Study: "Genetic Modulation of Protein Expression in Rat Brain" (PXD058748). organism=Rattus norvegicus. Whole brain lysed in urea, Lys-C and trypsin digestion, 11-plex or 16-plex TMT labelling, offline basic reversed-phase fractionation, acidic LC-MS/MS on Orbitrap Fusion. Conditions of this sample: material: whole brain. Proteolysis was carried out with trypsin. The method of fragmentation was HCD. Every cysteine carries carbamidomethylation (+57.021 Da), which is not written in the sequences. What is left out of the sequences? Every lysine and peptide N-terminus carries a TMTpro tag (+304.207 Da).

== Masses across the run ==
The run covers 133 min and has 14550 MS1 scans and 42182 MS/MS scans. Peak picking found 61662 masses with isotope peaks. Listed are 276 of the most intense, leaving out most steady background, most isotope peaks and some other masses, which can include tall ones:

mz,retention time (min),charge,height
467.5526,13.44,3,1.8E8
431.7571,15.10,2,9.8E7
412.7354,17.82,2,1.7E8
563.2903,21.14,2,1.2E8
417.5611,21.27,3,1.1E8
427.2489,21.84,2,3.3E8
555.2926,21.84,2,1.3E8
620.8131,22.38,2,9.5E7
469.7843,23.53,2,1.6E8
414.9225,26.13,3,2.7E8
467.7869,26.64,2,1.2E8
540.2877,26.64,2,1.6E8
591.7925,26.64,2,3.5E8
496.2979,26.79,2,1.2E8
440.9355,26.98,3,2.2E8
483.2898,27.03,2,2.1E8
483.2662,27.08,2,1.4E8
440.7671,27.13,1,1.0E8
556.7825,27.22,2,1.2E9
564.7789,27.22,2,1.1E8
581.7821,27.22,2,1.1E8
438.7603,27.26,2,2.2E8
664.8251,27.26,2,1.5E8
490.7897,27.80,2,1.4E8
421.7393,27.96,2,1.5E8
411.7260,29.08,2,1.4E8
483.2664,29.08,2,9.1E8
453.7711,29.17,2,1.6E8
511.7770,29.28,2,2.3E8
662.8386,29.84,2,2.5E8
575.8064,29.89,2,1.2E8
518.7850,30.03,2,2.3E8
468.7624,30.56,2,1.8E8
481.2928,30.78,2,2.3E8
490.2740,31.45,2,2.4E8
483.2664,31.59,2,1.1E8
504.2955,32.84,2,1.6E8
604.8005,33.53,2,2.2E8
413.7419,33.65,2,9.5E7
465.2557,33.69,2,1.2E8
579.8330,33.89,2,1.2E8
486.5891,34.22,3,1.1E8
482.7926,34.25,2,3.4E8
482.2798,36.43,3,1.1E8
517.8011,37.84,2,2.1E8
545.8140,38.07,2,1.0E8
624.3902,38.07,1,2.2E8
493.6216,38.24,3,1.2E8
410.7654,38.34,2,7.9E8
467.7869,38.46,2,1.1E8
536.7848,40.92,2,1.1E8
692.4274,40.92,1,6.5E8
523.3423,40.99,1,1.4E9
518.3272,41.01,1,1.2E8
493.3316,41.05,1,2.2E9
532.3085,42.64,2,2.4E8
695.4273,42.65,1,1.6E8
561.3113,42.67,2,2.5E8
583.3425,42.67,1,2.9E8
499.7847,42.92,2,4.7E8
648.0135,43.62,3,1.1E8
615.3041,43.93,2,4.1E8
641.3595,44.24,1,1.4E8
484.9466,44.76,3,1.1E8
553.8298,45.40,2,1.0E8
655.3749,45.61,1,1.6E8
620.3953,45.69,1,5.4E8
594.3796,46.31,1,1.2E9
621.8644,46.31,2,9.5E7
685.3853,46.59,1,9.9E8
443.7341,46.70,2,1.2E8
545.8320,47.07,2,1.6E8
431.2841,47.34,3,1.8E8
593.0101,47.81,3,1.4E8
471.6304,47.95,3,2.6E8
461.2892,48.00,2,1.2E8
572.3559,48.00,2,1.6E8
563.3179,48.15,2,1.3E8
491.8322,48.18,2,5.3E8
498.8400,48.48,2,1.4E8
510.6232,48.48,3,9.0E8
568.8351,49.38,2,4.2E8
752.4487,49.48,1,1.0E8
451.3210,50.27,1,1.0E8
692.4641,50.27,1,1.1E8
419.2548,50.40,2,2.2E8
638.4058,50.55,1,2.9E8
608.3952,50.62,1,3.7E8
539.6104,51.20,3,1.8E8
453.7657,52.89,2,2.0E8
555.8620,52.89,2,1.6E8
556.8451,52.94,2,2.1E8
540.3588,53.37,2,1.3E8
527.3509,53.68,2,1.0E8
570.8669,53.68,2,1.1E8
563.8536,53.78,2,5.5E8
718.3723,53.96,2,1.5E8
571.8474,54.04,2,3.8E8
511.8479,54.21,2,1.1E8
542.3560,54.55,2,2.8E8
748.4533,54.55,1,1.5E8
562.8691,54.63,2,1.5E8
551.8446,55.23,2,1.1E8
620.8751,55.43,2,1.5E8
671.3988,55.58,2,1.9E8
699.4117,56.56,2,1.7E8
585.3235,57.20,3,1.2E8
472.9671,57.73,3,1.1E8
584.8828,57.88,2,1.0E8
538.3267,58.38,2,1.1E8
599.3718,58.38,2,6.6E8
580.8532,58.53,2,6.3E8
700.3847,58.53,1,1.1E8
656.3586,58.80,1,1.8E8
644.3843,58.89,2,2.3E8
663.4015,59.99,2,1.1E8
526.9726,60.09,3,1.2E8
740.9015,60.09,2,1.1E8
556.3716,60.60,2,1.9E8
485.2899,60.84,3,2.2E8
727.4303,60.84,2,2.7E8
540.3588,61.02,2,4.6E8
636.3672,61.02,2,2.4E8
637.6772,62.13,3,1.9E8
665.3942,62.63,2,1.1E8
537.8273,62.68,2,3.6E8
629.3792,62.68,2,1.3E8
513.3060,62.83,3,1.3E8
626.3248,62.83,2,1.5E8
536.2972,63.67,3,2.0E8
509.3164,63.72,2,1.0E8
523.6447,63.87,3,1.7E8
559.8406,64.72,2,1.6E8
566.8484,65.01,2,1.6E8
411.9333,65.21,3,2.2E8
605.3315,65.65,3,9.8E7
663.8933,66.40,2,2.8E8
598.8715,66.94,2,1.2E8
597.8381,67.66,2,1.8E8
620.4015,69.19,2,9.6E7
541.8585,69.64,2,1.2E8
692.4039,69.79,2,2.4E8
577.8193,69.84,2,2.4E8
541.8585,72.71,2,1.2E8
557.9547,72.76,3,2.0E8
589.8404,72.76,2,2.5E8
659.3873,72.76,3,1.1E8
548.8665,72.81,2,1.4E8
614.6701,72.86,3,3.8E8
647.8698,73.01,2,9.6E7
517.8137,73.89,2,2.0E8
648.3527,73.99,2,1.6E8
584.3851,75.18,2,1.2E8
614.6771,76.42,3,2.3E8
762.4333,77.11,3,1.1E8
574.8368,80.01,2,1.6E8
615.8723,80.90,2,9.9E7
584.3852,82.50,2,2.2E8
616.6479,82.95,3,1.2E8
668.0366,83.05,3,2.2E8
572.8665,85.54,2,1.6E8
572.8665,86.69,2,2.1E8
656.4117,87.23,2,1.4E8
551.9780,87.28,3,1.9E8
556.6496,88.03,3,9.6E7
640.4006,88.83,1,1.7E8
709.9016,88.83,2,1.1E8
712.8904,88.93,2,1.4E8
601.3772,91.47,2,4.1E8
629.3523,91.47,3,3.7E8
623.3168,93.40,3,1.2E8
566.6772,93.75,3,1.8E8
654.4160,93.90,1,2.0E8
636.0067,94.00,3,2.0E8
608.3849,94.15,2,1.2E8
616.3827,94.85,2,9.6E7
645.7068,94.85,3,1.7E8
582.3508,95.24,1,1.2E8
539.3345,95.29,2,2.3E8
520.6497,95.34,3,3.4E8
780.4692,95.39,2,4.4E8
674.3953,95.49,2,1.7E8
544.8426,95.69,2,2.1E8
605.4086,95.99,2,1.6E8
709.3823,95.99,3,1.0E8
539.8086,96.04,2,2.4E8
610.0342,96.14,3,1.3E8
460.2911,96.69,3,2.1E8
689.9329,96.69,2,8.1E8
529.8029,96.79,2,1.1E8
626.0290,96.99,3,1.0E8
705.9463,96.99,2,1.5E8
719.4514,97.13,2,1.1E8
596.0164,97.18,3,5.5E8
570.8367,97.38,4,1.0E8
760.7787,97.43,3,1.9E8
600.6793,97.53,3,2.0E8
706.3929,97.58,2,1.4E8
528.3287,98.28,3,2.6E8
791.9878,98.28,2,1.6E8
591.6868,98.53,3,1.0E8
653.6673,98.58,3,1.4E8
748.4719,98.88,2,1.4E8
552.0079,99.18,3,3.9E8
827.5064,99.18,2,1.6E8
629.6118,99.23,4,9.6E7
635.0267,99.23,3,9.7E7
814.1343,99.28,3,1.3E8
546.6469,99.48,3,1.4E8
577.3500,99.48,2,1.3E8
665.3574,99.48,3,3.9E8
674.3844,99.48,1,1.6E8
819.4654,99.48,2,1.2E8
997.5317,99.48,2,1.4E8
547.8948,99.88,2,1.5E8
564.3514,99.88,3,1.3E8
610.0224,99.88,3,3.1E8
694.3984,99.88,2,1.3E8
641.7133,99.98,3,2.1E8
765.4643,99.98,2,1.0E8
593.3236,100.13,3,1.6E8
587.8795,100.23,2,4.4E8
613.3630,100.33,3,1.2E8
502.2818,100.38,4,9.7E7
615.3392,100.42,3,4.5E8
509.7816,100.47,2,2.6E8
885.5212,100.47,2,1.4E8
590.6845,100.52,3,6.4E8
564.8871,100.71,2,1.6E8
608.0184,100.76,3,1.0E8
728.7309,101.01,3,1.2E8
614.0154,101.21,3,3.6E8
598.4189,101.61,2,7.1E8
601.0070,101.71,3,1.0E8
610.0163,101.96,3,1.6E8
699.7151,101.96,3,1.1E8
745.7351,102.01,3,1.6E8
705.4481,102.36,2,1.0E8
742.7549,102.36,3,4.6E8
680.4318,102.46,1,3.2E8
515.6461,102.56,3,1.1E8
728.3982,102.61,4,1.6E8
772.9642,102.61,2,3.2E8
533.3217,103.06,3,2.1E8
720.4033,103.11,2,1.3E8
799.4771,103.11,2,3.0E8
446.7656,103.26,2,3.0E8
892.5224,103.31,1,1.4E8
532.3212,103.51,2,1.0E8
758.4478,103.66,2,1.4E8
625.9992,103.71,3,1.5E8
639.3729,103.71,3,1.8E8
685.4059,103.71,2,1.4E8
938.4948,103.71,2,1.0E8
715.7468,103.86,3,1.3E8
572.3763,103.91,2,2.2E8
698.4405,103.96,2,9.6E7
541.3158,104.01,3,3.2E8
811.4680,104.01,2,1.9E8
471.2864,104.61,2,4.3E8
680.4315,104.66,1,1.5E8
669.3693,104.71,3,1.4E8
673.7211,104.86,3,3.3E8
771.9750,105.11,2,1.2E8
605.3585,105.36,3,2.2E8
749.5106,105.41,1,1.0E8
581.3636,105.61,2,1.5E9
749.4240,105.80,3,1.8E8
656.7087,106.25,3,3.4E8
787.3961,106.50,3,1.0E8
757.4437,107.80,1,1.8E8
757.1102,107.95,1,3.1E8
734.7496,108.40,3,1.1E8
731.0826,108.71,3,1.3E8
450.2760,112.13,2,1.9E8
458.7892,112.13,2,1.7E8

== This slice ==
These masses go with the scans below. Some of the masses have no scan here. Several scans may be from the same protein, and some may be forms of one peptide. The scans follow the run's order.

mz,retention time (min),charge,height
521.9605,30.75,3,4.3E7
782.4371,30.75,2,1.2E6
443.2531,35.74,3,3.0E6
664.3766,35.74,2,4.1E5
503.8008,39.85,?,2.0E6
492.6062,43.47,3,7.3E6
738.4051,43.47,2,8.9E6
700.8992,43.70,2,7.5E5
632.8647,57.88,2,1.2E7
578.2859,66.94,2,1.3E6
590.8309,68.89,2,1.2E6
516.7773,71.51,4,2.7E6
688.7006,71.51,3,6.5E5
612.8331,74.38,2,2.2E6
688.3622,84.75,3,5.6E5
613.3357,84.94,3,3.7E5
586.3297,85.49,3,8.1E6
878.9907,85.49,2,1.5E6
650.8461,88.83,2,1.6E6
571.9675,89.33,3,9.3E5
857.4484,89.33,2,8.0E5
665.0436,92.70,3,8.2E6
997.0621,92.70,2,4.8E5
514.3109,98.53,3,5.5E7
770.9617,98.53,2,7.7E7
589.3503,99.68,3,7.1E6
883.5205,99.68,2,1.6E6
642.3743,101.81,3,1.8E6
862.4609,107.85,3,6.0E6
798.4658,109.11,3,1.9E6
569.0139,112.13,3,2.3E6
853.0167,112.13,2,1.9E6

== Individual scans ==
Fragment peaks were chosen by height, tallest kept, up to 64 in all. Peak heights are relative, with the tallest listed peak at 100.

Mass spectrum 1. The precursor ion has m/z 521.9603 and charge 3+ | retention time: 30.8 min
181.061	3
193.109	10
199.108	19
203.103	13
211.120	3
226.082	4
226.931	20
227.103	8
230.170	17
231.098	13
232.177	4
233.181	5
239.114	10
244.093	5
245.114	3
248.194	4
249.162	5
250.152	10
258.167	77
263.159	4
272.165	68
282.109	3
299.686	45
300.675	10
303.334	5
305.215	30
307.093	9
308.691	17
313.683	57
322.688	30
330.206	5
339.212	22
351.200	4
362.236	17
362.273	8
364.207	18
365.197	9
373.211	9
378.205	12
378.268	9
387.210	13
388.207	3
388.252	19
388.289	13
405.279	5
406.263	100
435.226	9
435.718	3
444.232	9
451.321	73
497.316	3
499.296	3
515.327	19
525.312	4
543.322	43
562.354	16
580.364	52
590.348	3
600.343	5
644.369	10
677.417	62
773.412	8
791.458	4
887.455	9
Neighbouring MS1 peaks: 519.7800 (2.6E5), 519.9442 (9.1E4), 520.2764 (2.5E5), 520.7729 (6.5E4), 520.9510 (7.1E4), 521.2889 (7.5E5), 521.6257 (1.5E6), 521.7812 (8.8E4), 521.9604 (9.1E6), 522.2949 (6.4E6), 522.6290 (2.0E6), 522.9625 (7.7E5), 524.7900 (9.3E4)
Fragment matches:
y1 +K	451.32
y2 +E	580.36
y3 +P	677.42
y3^2	339.21
y4 +N	791.46
b1 +T	406.26
b2 +H	543.32
b2^2	272.17
b3 +T	644.37
b3^2	322.69
b4 +E	773.41
b4^2	387.21
b5 +N	887.46
b5^2	444.23
y2-H2O	562.35
y3-H2O^2	330.21
b2-H2O	525.31
b2-H2O^2	263.16
b3-H2O^2	313.68
b4-H2O^2	378.21
b5-H2O^2	435.23
b5-NH3^2	435.72
a1	378.27
a2	515.33
PE-CO internal	199.11
TE-CO internal	203.10
HT-CO internal	211.12
EN-H2O internal	226.08
PE internal	227.10
TE internal	231.10
HT internal	239.11
EN internal	244.09
cleaved tag	305.22
Peptide: THTENPEK - very high
Source protein: Golgi resident protein GCP60 (Acbd3, Q7TNY6)

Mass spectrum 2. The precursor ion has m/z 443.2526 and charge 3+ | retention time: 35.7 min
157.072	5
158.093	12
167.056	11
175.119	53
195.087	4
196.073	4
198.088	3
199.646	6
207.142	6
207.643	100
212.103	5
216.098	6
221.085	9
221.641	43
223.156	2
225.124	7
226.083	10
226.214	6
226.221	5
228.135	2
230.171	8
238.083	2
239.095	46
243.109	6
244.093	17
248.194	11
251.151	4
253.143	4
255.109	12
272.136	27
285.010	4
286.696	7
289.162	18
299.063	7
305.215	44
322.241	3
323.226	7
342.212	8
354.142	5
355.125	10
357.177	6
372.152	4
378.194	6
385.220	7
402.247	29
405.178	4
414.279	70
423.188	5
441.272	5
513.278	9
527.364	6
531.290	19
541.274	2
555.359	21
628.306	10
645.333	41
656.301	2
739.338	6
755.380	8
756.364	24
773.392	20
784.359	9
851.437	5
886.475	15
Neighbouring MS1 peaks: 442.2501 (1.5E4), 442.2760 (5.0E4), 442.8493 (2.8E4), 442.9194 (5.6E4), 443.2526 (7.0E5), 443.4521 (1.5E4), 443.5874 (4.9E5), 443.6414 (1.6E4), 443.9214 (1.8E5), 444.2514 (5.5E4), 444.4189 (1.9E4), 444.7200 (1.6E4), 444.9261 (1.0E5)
Fragment matches:
y1 +R	175.12
y2 +N	289.16
y3 +I	402.25
y4 +E	531.29
y5 +N	645.33
y6 +Q	773.39
y7 +L	886.48
b1^2 +H	221.64
b2 +L	555.36
b3^2 +Q	342.21
y1-NH3	158.09
y2-NH3	272.14
y3-NH3	385.22
y4-H2O	513.28
y5-NH3	628.31
y6-H2O	755.38
y6-NH3	756.36
y6-H2O^2	378.19
a1	414.28
a2	527.36
NE-CO internal	216.10
NE-H2O internal	226.08
IN internal	228.14
QN internal	243.11
NE internal	244.09
QNE-H2O internal	354.14
NEI internal	357.18
QNE internal	372.15
cleaved tag	305.22
Peptide: HLQNEINR - very high
Source protein: Sacsin (Sacs, D4A1D3)

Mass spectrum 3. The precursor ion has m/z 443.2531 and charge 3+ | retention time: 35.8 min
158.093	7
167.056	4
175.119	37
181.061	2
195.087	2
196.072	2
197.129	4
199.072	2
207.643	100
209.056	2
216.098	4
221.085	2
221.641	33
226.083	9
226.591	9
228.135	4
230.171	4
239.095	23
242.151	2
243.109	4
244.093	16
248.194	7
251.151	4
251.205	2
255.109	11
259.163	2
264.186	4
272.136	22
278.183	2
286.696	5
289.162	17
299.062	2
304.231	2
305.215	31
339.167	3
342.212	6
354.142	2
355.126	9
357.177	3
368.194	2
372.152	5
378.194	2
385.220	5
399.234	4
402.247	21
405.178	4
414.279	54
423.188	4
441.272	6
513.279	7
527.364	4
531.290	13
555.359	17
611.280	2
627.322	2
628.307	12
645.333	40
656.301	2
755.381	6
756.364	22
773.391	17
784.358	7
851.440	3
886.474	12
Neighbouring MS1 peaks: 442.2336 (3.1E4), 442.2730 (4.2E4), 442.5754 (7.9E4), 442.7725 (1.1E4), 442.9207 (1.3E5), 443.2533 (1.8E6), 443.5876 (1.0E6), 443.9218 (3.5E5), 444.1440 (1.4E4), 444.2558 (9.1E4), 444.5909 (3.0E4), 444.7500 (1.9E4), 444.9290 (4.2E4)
The same precursor as scan 2 and at about the same time. Recurring here: scan 2's b3^2, y1, y2, y3, y4, y5, y6 and y7.
Fragment matches:
y1 +R	175.12
y2 +N	289.16
y3 +I	402.25
y4 +E	531.29
y5 +N	645.33
y6 +Q	773.39
y7 +L	886.47
b1^2 +H	221.64
b2 +L	555.36
b2^2	278.18
b3^2 +Q	342.21
b4^2 +N	399.23
y1-NH3	158.09
y2-NH3	272.14
y3-NH3	385.22
y4-H2O	513.28
y5-H2O	627.32
y5-NH3	628.31
y6-H2O	755.38
y6-NH3	756.36
y6-H2O^2	378.19
a1	414.28
a2	527.36
NE-CO internal	216.10
NE-H2O internal	226.08
IN internal	228.14
LQ internal	242.15
QN internal	243.11
NE internal	244.09
NEI-H2O internal	339.17
QNE-H2O internal	354.14
NEI internal	357.18
QNE internal	372.15
cleaved tag	305.22
Peptide: HLQNEINR - very high
Source protein: Sacsin (Sacs, D4A1D3)

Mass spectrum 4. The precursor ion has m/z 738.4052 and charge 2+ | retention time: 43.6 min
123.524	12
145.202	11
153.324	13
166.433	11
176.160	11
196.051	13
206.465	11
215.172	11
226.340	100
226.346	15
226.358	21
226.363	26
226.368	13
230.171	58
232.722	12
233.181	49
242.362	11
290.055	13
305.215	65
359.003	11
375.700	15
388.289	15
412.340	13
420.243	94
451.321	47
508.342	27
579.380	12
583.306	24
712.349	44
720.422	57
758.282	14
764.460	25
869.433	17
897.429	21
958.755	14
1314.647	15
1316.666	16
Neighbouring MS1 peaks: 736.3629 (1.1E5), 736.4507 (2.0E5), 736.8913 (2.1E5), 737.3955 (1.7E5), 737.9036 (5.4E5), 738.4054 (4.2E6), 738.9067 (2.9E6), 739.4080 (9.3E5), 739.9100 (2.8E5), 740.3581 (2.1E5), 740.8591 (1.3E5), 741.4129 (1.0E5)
Fragment matches:
y1 +K	451.32
y2 +Q	579.38
y4 +GQ	764.46
b1 +D	420.24
b2 +Y	583.31
b3 +E	712.35
b5 +GQ	897.43
a5	869.43
cleaved tag	305.22
Peptide: DYEGQQK - high
Source protein: Fibrinogen alpha chain (Fga, P06399)

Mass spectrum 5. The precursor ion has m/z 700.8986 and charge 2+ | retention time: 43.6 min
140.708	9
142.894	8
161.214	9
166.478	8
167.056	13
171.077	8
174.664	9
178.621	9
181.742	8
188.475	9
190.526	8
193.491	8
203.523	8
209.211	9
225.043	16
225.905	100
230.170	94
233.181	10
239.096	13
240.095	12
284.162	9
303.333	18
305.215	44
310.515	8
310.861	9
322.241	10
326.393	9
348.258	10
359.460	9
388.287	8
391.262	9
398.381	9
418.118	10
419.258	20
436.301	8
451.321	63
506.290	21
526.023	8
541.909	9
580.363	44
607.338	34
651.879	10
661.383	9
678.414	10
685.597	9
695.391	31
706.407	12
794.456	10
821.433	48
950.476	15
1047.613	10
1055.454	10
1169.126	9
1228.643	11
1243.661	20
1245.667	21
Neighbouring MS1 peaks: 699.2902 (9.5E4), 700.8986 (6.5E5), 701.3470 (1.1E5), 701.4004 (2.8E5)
Fragment matches:
y1 +K	451.32
y2 +E	580.36
y3 +D	695.39
y4 +V	794.46
b1 +N	419.26
b2 +S	506.29
b3 +T	607.34
b4 +V	706.41
b5 +D	821.43
b6 +E	950.48
a1	391.26
a4	678.41
cleaved tag	305.22
Peptide: NSTVDEK - very high
Source protein: Nuclear pore complex protein Nup153 (Nup153, P49791)

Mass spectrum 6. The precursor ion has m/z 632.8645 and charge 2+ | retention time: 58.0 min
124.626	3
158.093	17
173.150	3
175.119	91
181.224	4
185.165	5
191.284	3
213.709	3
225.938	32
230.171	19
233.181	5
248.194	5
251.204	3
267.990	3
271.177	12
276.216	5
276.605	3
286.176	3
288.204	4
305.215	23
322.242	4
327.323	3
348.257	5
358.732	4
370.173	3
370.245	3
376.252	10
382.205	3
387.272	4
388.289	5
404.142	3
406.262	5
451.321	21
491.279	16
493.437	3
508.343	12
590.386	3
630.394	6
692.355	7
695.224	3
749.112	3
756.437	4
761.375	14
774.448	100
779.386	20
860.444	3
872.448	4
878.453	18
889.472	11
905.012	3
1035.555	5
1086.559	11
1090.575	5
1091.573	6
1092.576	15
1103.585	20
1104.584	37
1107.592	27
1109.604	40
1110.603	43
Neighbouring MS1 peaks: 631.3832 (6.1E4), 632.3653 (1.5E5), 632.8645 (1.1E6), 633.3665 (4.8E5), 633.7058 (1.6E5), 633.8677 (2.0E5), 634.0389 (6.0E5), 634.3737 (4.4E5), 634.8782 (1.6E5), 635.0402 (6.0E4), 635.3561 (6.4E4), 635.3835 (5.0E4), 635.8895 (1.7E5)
Fragment matches:
y1 +R	175.12
y2 +L	288.20
y3 +V	387.27
y6 +GSV	630.39
y8 +GS	774.45
y9 +D	889.47
b1 +A	376.25
b2 +D	491.28
b5 +GSG	692.36
b6 +S	779.39
b7 +V	878.45
y1-NH3	158.09
y2-NH3	271.18
y3-NH3	370.25
y8-H2O	756.44
y9-NH3	872.45
b6-H2O	761.38
b7-H2O	860.44
a1	348.26
SVV internal	286.18
cleaved tag	305.22
Peptide: ADGSGSVVLR - very high
Source protein: Prolow-density lipoprotein receptor-related protein 1 (Lrp1, G3V928)

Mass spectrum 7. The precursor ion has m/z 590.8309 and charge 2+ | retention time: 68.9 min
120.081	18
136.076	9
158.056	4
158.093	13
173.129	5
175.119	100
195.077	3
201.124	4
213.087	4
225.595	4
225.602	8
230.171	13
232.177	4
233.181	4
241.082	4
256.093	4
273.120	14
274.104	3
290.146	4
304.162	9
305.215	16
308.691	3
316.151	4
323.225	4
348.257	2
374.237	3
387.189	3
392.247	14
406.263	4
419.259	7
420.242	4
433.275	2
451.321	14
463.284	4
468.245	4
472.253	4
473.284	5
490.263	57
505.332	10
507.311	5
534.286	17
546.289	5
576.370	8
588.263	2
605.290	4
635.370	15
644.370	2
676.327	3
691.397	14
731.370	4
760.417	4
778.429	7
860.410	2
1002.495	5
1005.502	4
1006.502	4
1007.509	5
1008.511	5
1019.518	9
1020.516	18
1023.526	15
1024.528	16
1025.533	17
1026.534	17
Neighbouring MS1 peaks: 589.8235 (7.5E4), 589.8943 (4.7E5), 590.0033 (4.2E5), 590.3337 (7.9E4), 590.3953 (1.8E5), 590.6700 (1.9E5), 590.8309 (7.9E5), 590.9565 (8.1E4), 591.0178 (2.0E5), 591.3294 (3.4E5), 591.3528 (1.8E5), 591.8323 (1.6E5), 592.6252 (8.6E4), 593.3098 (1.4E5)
Fragment matches:
y1 +R	175.12
y2 +D	290.15
y4 +SL	490.26
y5 +D	605.29
y6 +A	676.33
b1 +S	392.25
b2 +L	505.33
b3 +A	576.37
b4 +D	691.40
b5 +S	778.43
y1-NH3	158.09
y2-NH3	273.12
y4-H2O	472.25
y5-NH3	588.26
b5-H2O	760.42
SL-CO internal	173.13
SL internal	201.12
ADS-H2O internal	256.09
ADS internal	274.10
DSL internal	316.15
LADS internal	387.19
cleaved tag	305.22
Peptide: SLADSLDR - very high
Source protein: DIS3 homolog, exosome endoribonuclease and 3'-5' exoribonuclease (Dis3, F7EPZ4)

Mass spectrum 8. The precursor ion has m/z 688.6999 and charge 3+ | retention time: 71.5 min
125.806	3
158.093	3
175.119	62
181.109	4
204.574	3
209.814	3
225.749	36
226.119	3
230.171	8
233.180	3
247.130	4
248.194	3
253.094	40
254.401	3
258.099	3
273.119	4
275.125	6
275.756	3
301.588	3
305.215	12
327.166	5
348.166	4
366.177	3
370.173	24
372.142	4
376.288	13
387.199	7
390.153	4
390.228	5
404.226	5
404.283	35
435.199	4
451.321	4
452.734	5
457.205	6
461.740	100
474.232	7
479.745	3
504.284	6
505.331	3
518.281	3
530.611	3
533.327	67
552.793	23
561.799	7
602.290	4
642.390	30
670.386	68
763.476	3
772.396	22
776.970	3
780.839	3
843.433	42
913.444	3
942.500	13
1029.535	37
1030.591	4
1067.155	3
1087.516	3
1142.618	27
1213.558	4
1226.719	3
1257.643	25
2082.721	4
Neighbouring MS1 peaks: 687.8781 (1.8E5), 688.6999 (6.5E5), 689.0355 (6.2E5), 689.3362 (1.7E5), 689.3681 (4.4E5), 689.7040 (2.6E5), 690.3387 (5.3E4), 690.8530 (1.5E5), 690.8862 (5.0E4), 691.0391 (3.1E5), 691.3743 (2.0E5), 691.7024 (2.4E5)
Fragment matches:
y1 +R	175.12
y3 +PD	387.20
y4 +S	474.23
y5 +Q	602.29
y7 +GL	772.40
y8 +A	843.43
y9 +V	942.50
y10 +S	1029.54
y11 +L	1142.62
y12 +D	1257.64
b1 +V	404.28
b2 +E	533.33
b3 +H	670.39
b4^2 +H	404.23
b5^2 +D	461.74
b6^2 +L	518.28
b7^2 +S	561.80
y1-NH3	158.09
y2-NH3	273.12
y3-NH3	370.17
y4-NH3	457.21
b5-H2O^2	452.73
b7-H2O^2	552.79
a1	376.29
a2	505.33
a3	642.39
HH-CO internal	247.13
HD internal	253.09
HH internal	275.13
HDL internal	366.18
HHD internal	390.15
cleaved tag	305.22
Peptide: VEHHDLSVAGLQSPDR - very high
Source protein: Rho guanine nucleotide exchange factor 12 (Arhgef12, Q5BMA6)

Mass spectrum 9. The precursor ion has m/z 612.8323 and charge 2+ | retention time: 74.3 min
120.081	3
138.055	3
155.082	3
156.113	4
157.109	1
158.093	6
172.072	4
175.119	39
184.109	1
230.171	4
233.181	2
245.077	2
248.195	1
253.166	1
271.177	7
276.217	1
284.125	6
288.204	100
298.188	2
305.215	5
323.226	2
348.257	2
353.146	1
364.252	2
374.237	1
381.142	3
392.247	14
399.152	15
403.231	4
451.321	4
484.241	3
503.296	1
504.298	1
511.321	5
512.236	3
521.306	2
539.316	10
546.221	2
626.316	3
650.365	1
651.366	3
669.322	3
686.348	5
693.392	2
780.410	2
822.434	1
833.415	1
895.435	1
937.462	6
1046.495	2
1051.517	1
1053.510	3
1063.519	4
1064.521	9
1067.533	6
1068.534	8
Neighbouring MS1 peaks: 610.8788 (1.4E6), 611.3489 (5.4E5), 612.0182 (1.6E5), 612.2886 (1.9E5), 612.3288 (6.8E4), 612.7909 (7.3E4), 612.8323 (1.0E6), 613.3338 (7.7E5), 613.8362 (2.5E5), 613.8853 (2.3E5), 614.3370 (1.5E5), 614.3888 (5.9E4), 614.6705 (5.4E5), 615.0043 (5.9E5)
Fragment matches:
y1 +R	175.12
y2 +I	288.20
y3 +D	403.23
y6 +PGE	686.35
y7 +F	833.42
b1 +S	392.25
b2 +F	539.32
b4 +PG	693.39
b5 +E	822.43
b6 +D	937.46
y1-H2O	157.11
y1-NH3	158.09
y2-NH3	271.18
y6-NH3	669.32
b2-H2O	521.31
a1	364.25
a2	511.32
PG internal	155.08
ED internal	245.08
PGE internal	284.13
PGED internal	399.15
PGEDI internal	512.24
immonium F	120.08
cleaved tag	305.22
Peptide: SFPGEDIR - very high
Source protein: Sirtuin 3 (Sirt3, A0A8I5XWT5)

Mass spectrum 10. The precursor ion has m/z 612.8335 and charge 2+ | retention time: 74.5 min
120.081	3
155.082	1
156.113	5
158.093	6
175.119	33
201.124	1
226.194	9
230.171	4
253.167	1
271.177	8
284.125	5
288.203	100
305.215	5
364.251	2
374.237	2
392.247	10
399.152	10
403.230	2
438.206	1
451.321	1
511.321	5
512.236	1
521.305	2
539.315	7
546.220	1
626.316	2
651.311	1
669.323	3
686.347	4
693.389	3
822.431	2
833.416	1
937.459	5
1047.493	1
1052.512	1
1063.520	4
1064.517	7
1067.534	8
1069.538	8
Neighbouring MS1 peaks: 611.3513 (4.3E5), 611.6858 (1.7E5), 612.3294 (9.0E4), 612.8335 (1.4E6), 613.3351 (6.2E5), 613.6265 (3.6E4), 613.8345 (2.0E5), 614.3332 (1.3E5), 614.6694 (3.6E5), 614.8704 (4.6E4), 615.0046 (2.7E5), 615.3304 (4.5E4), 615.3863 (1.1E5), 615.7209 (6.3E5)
The same precursor as scan 9 and at about the same time. The peaks in common include scan 9's b4, b5, b6, y1, y2, y3, y6 and y7.
Fragment matches:
y1 +R	175.12
y2 +I	288.20
y3 +D	403.23
y6 +PGE	686.35
y7 +F	833.42
b1 +S	392.25
b2 +F	539.32
b4 +PG	693.39
b5 +E	822.43
b6 +D	937.46
y1-NH3	158.09
y2-NH3	271.18
y6-NH3	669.32
b2-H2O	521.31
a1	364.25
a2	511.32
PG internal	155.08
PGE internal	284.13
PGED internal	399.15
PGEDI internal	512.24
immonium F	120.08
cleaved tag	305.22
Peptide: SFPGEDIR - very high
Source protein: Sirtuin 3 (Sirt3, A0A8I5XWT5)

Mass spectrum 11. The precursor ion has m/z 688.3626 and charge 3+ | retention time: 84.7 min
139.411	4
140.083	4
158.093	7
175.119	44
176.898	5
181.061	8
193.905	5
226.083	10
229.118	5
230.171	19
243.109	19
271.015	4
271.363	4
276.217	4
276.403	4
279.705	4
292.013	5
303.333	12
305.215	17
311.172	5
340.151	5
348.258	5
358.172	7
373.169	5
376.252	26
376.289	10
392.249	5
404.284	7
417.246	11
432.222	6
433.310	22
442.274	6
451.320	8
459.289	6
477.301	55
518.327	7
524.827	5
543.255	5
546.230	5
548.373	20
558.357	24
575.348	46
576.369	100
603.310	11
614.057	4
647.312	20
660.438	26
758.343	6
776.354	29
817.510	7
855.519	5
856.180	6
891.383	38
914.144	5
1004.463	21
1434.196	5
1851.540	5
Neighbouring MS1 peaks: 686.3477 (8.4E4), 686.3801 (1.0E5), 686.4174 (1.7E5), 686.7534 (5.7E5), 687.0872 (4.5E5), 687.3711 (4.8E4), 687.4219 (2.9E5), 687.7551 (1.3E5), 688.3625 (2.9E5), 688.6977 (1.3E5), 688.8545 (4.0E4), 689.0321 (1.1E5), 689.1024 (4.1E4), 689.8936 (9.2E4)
Fragment matches:
y1 +R	175.12
y3 +QE	432.22
y5 +SQ	647.31
y6 +E	776.35
y7 +D	891.38
y8 +L	1004.46
b1 +A	376.25
b2 +T	477.30
b3 +V	576.37
b5 +LQ	817.51
y1-NH3	158.09
y4-NH3	543.26
y6-H2O	758.34
b2-H2O	459.29
b3-H2O	558.36
a1	348.26
a3	548.37
LD internal	229.12
QN internal	243.11
cleaved tag	305.22
Peptide: ATVLQNQLDESQQER - very high
Source protein: Calcium-binding and coiled-coil domain-containing protein 1 (Calcoco1, Q66HR5)

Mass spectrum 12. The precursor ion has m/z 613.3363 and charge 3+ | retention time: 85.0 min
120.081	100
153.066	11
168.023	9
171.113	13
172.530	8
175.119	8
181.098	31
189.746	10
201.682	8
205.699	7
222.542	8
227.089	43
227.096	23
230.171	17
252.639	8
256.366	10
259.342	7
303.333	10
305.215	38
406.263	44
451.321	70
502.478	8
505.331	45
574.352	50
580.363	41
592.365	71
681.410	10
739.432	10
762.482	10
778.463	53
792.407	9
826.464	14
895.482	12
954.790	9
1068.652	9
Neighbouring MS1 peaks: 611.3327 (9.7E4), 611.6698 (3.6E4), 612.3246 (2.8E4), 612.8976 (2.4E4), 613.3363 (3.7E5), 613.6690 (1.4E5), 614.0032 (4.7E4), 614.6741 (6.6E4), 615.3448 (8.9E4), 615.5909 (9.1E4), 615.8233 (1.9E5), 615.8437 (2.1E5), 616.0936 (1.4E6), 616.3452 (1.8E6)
Fragment matches:
y1 +K	451.32
y2 +E	580.36
y3 +T	681.41
y4 +P	778.46
b1 +T	406.26
b2 +V	505.33
b3 +S	592.37
b4 +F	739.43
b5 +S	826.46
b3-H2O	574.35
b6-H2O	895.48
immonium F	120.08
cleaved tag	305.22
Peptide: TVSFSSM[Oxidation]PTEK - very high
Source protein: Phosphoinositide phospholipase C (Plcl2, F1M324)

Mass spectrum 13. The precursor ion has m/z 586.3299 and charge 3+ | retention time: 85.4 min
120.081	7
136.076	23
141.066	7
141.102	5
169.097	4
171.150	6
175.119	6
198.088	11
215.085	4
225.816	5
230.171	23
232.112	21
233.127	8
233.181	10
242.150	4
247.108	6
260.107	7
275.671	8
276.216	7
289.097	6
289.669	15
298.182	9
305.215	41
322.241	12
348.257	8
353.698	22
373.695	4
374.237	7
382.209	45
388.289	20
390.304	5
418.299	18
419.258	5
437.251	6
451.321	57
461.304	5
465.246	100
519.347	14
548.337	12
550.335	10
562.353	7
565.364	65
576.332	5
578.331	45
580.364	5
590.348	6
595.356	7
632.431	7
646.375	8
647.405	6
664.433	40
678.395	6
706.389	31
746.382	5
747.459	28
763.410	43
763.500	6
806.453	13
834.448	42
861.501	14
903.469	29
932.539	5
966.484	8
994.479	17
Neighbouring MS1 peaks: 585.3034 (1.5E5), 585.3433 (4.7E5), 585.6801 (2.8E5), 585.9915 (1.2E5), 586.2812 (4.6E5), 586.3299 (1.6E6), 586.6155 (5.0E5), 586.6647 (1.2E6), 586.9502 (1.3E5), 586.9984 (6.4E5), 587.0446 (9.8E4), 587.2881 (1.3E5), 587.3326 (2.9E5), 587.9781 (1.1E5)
Fragment matches:
y1 +K	451.32
y2 +N	565.36
y3 +V	664.43
y4 +V	763.50
b1 +C	465.25
b2 +L	578.33
b3 +Q	706.39
b4 +G	763.41
b5 +A	834.45
b6 +C	994.48
y2-NH3	548.34
y3-NH3	647.41
b4-NH3	746.38
a1	437.25
a2	550.34
a3	678.40
a5	806.45
a6	966.48
CV-CO internal	232.11
LQ internal	242.15
CV internal	260.11
GAC internal	289.10
cleaved tag	305.22
Peptide: CLQGACVVNK - very high
Source protein: Prolow-density lipoprotein receptor-related protein 1 (Lrp1, G3V928)

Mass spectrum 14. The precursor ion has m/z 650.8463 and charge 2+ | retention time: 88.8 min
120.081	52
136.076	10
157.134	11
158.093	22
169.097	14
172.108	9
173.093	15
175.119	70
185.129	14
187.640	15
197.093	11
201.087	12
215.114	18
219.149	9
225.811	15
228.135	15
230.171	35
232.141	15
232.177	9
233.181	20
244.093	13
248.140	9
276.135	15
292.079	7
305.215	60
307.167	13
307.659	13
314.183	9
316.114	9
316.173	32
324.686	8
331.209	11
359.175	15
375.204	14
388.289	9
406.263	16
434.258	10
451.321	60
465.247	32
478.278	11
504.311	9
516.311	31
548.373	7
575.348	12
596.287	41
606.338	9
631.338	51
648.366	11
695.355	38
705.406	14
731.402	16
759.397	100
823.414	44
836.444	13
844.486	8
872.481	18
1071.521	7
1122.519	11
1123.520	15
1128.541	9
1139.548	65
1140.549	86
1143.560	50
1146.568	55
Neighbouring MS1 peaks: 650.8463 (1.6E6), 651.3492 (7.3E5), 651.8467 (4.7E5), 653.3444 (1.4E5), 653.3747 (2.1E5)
Fragment matches:
y1 +R	175.12
y2 +G	232.14
y3 +V	331.21
y4 +F	478.28
y5 +Q	606.34
y6 +V	705.41
y7 +M	836.44
b1 +C	465.25
b2 +M	596.29
b3 +V	695.36
b4 +Q	823.41
y1-NH3	158.09
y2-NH3	215.11
y3-NH3	314.18
MVQ internal	359.18
VQF internal	375.20
immonium F	120.08
cleaved tag	305.22
Peptide: CMVQFVGR - very high
Source protein: Mitochondrial carrier homolog 1 (Mtch1, B0BN30)

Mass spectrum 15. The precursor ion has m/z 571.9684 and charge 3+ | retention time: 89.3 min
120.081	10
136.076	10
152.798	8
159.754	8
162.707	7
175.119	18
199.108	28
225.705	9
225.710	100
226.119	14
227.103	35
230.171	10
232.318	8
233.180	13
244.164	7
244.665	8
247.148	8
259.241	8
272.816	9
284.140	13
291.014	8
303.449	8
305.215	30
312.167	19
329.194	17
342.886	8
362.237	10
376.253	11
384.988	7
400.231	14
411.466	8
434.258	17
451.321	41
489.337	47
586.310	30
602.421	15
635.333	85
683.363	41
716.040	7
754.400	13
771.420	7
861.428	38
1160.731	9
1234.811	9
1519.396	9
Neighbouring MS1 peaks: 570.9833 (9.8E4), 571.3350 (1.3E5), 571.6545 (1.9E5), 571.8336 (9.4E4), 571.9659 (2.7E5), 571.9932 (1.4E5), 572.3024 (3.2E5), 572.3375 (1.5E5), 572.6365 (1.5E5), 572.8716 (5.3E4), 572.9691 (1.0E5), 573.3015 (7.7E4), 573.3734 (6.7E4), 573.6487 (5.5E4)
Fragment matches:
y1 +R	175.12
y3 +PG	329.19
y4 +A	400.23
y5 +W	586.31
y6 +P	683.36
y7 +A	754.40
b1 +G	362.24
b4 +ASD	635.33
b6 +PE	861.43
y3-NH3	312.17
APG internal	226.12
cleaved tag	305.22
Peptide: GASDPEVAPWAPGR - very high
Source protein: Mitochondrial carrier homolog 1 (Mtch1, B0BN30)

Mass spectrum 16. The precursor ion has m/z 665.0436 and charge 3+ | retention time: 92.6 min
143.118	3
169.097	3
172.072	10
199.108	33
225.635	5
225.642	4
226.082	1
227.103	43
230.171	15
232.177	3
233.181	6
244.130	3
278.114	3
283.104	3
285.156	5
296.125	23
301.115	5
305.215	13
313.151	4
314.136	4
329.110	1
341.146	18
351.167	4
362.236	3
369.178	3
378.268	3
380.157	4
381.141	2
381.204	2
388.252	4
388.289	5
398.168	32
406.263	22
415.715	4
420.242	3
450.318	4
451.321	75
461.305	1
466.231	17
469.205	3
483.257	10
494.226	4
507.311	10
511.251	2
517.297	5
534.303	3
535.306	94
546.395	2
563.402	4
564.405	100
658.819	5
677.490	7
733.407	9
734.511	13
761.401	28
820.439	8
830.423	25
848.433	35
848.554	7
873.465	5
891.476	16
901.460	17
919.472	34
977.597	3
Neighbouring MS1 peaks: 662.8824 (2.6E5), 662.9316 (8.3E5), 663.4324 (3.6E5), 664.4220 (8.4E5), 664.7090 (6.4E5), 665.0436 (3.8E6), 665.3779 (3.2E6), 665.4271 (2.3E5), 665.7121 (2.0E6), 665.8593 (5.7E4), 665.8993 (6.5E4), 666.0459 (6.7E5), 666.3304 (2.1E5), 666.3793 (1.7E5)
Fragment matches:
y1 +K	451.32
y2 +L	564.41
y3 +I	677.49
y4 +G	734.51
y5 +N	848.55
y6 +E	977.60
b1 +T	406.26
b2 +E	535.31
b4 +PE	761.40
b5 +S	848.43
b6 +A	919.47
y2-H2O	546.40
b2-H2O	517.30
b5-H2O	830.42
b6-H2O	901.46
a1	378.27
a2	507.31
a4	733.41
a5	820.44
a6	891.48
AP internal	169.10
NG internal	172.07
EP-CO internal	199.11
EP internal	227.10
ENG-H2O internal	283.10
NGI internal	285.16
PES-H2O internal	296.13
ENG internal	301.12
PES internal	314.14
PEN internal	341.15
PENG internal	398.17
PENGI internal	511.25
cleaved tag	305.22
Peptide: TEPESAPENGILK - very high
Source protein: cAMP regulated phosphoprotein 21 (Arpp21, A0A0G2JVX9)

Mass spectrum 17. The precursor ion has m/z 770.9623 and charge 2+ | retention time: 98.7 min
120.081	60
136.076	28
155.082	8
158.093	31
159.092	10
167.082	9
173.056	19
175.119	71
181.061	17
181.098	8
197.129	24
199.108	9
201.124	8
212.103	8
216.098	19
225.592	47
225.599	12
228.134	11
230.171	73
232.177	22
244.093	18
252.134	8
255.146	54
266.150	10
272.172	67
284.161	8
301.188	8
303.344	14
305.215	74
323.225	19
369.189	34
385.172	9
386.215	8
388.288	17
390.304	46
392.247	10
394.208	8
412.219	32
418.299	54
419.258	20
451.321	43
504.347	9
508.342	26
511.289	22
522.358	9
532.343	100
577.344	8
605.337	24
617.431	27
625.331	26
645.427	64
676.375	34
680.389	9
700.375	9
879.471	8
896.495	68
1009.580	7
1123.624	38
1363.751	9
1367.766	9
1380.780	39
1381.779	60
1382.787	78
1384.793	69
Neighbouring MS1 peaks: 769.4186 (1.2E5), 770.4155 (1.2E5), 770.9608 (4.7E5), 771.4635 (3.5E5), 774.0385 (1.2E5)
Fragment matches:
y1 +R	175.12
y2 +P	272.17
y3 +N	386.22
y6 +SQV	700.38
y8 +PV	896.50
y9 +I	1009.58
y10 +N	1123.62
b1 +L	418.30
b2 +N	532.34
b3 +I	645.43
y1-NH3	158.09
y2-NH3	255.15
y3-NH3	369.19
y8-NH3	879.47
a1	390.30
a2	504.35
a3	617.43
PVS-H2O internal	266.15
PVS internal	284.16
PVSQ internal	412.22
PVSQV internal	511.29
PVSQVN internal	625.33
cleaved tag	305.22
Peptide: LNIPVSQVNPR - very high
Source protein: Sodium/potassium-transporting ATPase subunit alpha-2 (Atp1a2, P06686) (or a close relative)

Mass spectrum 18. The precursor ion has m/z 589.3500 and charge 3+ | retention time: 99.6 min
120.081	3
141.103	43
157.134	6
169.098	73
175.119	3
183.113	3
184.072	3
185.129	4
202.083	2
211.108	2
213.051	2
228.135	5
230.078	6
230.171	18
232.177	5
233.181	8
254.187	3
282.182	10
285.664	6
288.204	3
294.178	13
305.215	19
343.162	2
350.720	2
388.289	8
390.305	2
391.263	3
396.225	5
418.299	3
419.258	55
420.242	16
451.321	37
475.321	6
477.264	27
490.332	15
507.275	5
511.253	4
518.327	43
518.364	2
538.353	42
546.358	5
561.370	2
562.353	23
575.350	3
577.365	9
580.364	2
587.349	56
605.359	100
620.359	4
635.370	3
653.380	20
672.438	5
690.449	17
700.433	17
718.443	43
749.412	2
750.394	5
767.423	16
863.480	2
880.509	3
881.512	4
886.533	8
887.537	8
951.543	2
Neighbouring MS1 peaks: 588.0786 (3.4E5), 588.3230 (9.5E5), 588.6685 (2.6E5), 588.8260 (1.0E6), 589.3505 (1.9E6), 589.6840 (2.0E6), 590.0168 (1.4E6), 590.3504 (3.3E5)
Fragment matches:
y1 +K	451.32
y2 +S	538.35
y3 +D	653.38
y4 +N	767.42
y5 +L	880.51
y6 +A	951.54
b1 +N	419.26
b2 +V	518.33
b3 +S	605.36
b4 +I	718.44
b6 +PA	886.53
y3-H2O	635.37
y4-H2O	749.41
y4-NH3	750.39
y5-NH3	863.48
b3-H2O	587.35
b4-H2O	700.43
a1	391.26
a2	490.33
a3	577.37
a4	690.45
PA-CO internal	141.10
AL-CO internal	157.13
PA internal	169.10
AL internal	185.13
ND-CO internal	202.08
LN internal	228.14
ND internal	230.08
IPA internal	282.18
LND internal	343.16
PALN internal	396.23
PALND internal	511.25
cleaved tag	305.22
b6+i	887.54
Peptide: NVSIPALNDSK - very high
Source protein: Gamma-aminobutyric acid type B receptor subunit 2 (Gabbr2, O88871)

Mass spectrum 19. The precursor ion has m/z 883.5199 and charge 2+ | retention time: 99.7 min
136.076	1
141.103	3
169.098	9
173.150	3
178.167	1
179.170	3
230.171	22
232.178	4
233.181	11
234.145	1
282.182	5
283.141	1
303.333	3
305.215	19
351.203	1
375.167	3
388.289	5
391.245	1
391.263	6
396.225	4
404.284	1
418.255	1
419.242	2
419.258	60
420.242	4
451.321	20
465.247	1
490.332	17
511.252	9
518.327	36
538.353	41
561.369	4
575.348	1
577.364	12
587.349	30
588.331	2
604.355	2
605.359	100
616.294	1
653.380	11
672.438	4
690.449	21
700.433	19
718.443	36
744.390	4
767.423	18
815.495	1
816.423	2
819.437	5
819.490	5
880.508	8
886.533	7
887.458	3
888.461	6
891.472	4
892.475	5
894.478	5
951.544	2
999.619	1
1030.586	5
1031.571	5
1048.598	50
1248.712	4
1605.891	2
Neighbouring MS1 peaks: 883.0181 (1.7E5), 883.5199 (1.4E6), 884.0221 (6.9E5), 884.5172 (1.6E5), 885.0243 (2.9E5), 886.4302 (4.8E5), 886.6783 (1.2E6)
Same neutral mass as scan 18, in a different charge state and at about the same time. Shared peaks include that scan's b4, b6, y1, y2, y3, y4, y5 and y6.
Fragment matches:
y1 +K	451.32
y2 +S	538.35
y3 +D	653.38
y4 +N	767.42
y5 +L	880.51
y6 +A	951.54
y7 +P	1048.60
y9 +SI	1248.71
b1 +N	419.26
b2 +V	518.33
b3 +S	605.36
b4 +I	718.44
b5 +P	815.50
b6 +A	886.53
b7 +L	999.62
y7-H2O	1030.59
y7-NH3	1031.57
b3-H2O	587.35
b3-NH3	588.33
b4-H2O	700.43
a1	391.26
a2	490.33
a3	577.36
a4	690.45
PA-CO internal	141.10
PA internal	169.10
IPA internal	282.18
PALN internal	396.23
PALND internal	511.25
cleaved tag	305.22
Peptide: NVSIPALNDSK - very high
Source protein: Gamma-aminobutyric acid type B receptor subunit 2 (Gabbr2, O88871)

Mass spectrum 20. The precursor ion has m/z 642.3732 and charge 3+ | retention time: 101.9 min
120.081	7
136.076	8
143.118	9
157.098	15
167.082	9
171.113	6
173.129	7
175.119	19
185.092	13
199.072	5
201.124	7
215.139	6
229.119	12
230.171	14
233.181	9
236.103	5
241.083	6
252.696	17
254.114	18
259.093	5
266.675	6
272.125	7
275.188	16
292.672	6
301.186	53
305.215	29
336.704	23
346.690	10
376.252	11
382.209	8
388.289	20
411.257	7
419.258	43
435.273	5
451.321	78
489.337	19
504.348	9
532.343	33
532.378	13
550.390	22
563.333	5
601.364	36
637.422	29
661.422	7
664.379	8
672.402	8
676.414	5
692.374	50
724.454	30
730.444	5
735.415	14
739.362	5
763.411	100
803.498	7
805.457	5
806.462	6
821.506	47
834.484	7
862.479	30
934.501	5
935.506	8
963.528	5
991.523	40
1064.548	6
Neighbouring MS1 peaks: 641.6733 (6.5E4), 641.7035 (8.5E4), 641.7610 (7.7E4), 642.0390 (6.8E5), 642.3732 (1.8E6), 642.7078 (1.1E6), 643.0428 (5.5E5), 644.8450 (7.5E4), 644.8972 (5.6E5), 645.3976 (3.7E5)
Fragment matches:
y1 +K	451.32
y2 +V	550.39
y3 +S	637.42
y4 +S	724.45
y5 +P	821.51
y5^2	411.26
b1 +N	419.26
b2 +L	532.34
b3 +C	692.37
b4 +A	763.41
b5 +V	862.48
b6 +E	991.52
y2-H2O	532.38
y5-H2O	803.50
a2	504.35
a3	664.38
a4	735.42
a5	834.48
a6	963.53
AV-CO internal	143.12
PS-CO internal	157.10
PS-H2O internal	167.08
AV internal	171.11
PS internal	185.09
VE-CO internal	201.12
VE internal	229.12
PSS-H2O internal	254.11
PSS internal	272.13
cleaved tag	305.22
Peptide: NLCAVELPSSVK - very high
Source protein: Sacsin (Sacs, D4A1D3)

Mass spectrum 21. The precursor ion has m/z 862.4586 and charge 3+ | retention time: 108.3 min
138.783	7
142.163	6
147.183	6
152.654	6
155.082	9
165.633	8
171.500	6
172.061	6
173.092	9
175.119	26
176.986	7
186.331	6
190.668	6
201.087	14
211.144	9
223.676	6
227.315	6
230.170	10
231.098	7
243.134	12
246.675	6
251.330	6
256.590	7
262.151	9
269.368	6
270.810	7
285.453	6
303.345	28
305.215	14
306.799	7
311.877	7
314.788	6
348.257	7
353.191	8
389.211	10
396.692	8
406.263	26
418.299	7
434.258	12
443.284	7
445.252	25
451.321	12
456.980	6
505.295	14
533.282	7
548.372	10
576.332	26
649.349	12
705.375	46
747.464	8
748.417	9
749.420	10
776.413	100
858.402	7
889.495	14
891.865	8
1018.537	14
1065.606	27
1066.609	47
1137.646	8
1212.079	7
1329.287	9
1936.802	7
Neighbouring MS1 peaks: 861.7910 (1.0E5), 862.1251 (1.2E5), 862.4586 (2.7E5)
Fragment matches:
y1 +R	175.12
b1 +E	434.26
b2 +A	505.30
b4 +EA	705.38
b5 +A	776.41
b6 +L	889.50
a1	406.26
a5	748.42
cleaved tag	305.22
Peptide: EAEAALSSLTADFQQFLRGAR - high
Source protein: Phosphatidylinositol glycan anchor biosynthesis, class O (Pigo, A0ABK0LN10)

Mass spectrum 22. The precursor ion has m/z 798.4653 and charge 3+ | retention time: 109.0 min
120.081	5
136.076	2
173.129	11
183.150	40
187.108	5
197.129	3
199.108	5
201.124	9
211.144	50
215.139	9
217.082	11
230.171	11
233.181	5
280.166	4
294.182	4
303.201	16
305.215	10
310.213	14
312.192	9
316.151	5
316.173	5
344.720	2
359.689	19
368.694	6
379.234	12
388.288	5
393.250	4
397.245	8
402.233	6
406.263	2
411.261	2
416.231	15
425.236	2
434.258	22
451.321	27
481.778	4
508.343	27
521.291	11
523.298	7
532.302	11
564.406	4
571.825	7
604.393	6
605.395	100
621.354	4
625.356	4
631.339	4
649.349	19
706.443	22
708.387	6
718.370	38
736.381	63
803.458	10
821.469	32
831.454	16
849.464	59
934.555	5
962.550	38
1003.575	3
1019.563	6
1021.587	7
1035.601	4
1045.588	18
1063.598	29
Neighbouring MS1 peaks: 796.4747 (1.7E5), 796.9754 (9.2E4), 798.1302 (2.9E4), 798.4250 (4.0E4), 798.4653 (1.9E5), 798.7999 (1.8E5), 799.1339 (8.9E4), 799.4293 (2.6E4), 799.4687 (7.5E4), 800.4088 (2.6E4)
Fragment matches:
y1 +K	451.32
y2 +G	508.34
y3 +P	605.40
y3^2	303.20
y4 +T	706.44
y5 +D	821.47
y6 +L	934.56
y7 +S	1021.59
b1 +E	434.26
b2 +S	521.29
b3 +Q	649.35
b4 +S	736.38
b5 +I	849.46
b6 +L	962.55
b7 +T	1063.60
y4-H2O^2	344.72
y5-H2O	803.46
y5-H2O^2	402.23
y7-H2O	1003.58
b3-H2O	631.34
b4-H2O	718.37
b5-H2O	831.45
b7-H2O	1045.59
a1	406.26
a3	621.35
a4	708.39
a7	1035.60
SI-CO internal	173.13
PL-CO internal	183.15
VS internal	187.11
LT-H2O internal	197.13
TP internal	199.11
SI internal	201.12
PL internal	211.14
LT internal	215.14
DT internal	217.08
LTP-H2O internal	294.18
PLV internal	310.21
LTP internal	312.19
SLD internal	316.15
PLVS internal	397.25
TPLV internal	411.26
PLVSLD internal	625.36
cleaved tag	305.22
Peptide: ESQSILTPLVSLDTPGK - very high
Source protein: Glyoxalase domain-containing protein 4 (Glod4, Q5I0D1)

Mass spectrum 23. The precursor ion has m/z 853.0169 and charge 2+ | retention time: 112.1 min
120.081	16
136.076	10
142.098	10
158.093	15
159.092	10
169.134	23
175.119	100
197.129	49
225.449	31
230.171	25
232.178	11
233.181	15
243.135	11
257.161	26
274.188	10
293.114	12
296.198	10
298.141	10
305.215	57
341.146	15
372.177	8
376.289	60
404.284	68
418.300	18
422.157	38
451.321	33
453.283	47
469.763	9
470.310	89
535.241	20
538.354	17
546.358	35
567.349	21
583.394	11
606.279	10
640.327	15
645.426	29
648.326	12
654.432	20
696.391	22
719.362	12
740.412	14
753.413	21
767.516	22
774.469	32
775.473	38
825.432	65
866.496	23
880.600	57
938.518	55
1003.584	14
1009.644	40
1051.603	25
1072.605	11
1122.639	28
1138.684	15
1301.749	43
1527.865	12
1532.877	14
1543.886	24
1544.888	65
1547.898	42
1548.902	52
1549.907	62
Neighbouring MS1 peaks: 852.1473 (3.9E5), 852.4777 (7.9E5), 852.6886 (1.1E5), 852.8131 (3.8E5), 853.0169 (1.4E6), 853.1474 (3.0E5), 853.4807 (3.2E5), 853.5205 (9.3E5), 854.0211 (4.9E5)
Fragment matches:
y1 +R	175.12
y2 +V	274.19
y4 +PV	470.31
y5 +I	583.39
y6 +A	654.43
y7 +L	767.52
y8 +L	880.60
y9 +E	1009.64
y10 +E	1138.68
y11 +Y	1301.75
b1 +V	404.28
b2 +Y	567.35
b3 +E	696.39
b4 +E	825.43
b5 +L	938.52
b6 +L	1051.60
b7 +A	1122.64
y1-NH3	158.09
y2-NH3	257.16
y4-NH3	453.28
a1	376.29
PV-CO internal	169.13
PV internal	197.13
EL internal	243.14
YE internal	293.11
PVV internal	296.20
EEL internal	372.18
YEE internal	422.16
YEEL internal	535.24
immonium Y	136.08
cleaved tag	305.22
Peptide: VYEELLAIPVVR - very high
Source protein: Bifunctional glutamate/proline--tRNA ligase (Eprs1, A0A8I6GJ92)

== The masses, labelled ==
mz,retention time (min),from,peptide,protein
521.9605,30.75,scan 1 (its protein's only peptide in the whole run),THTENPEK,Acbd3 (rests on one peptide)
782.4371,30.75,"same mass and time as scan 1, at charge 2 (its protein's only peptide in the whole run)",THTENPEK,Acbd3 (rests on one peptide)
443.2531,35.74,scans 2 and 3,HLQNEINR,Sacs
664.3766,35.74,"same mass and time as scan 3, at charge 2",HLQNEINR,Sacs
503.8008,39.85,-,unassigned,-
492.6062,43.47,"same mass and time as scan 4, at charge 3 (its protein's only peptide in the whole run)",DYEGQQK,Fga (rests on one peptide)
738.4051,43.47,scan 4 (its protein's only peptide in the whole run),DYEGQQK,Fga (rests on one peptide)
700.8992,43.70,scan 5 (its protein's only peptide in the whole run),NSTVDEK,Nup153 (rests on one peptide)
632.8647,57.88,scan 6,ADGSGSVVLR,Lrp1
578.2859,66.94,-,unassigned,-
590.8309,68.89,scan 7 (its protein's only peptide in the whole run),SLADSLDR,Dis3 (rests on one peptide)
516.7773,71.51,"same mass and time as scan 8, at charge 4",VEHHDLSVAGLQSPDR,Arhgef12
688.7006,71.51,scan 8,VEHHDLSVAGLQSPDR,Arhgef12
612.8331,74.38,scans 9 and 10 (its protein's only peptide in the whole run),SFPGEDIR,Sirt3 (rests on one peptide)
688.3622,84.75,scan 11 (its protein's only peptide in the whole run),ATVLQNQLDESQQER,Calcoco1 (rests on one peptide)
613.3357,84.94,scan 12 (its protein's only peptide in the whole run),TVSFSSM[Oxidation]PTEK,Plcl2 (rests on one peptide)
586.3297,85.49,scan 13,CLQGACVVNK,Lrp1
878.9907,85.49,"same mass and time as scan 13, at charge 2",CLQGACVVNK,Lrp1
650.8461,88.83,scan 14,CMVQFVGR,Mtch1
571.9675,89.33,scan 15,GASDPEVAPWAPGR,Mtch1
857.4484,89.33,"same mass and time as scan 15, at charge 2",GASDPEVAPWAPGR,Mtch1
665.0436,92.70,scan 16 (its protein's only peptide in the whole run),TEPESAPENGILK,Arpp21 (rests on one peptide)
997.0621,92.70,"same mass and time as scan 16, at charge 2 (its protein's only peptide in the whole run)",TEPESAPENGILK,Arpp21 (rests on one peptide)
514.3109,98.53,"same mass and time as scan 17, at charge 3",LNIPVSQVNPR,Atp1a2 (or a close relative)
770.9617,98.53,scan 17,LNIPVSQVNPR,Atp1a2 (or a close relative)
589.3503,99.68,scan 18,NVSIPALNDSK,Gabbr2
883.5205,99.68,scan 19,NVSIPALNDSK,Gabbr2
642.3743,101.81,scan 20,NLCAVELPSSVK,Sacs
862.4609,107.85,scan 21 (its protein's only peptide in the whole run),EAEAALSSLTADFQQFLRGAR,Pigo (rests on one peptide)
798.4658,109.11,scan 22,ESQSILTPLVSLDTPGK,Glod4
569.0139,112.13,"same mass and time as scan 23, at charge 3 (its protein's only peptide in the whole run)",VYEELLAIPVVR,Eprs1 (rests on one peptide)
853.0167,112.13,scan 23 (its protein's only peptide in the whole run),VYEELLAIPVVR,Eprs1 (rests on one peptide)

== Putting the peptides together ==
- Scans 2, 3 and 20: 2 peptides of Sacsin (Sacs, D4A1D3). These scans cover residues 2033-2044 and 4365-4372 of its 4590 residues.
- Scans 6 and 13: 2 peptides of Prolow-density lipoprotein receptor-related protein 1 (Lrp1, G3V928). These scans cover residues 1816-1825 and 4348-4357 of its 4545 residues.
- Scans 14 and 15: 2 peptides of Mitochondrial carrier homolog 1 (Mtch1, B0BN30). These scans cover residues 2-15 and 222-229 of its 389 residues.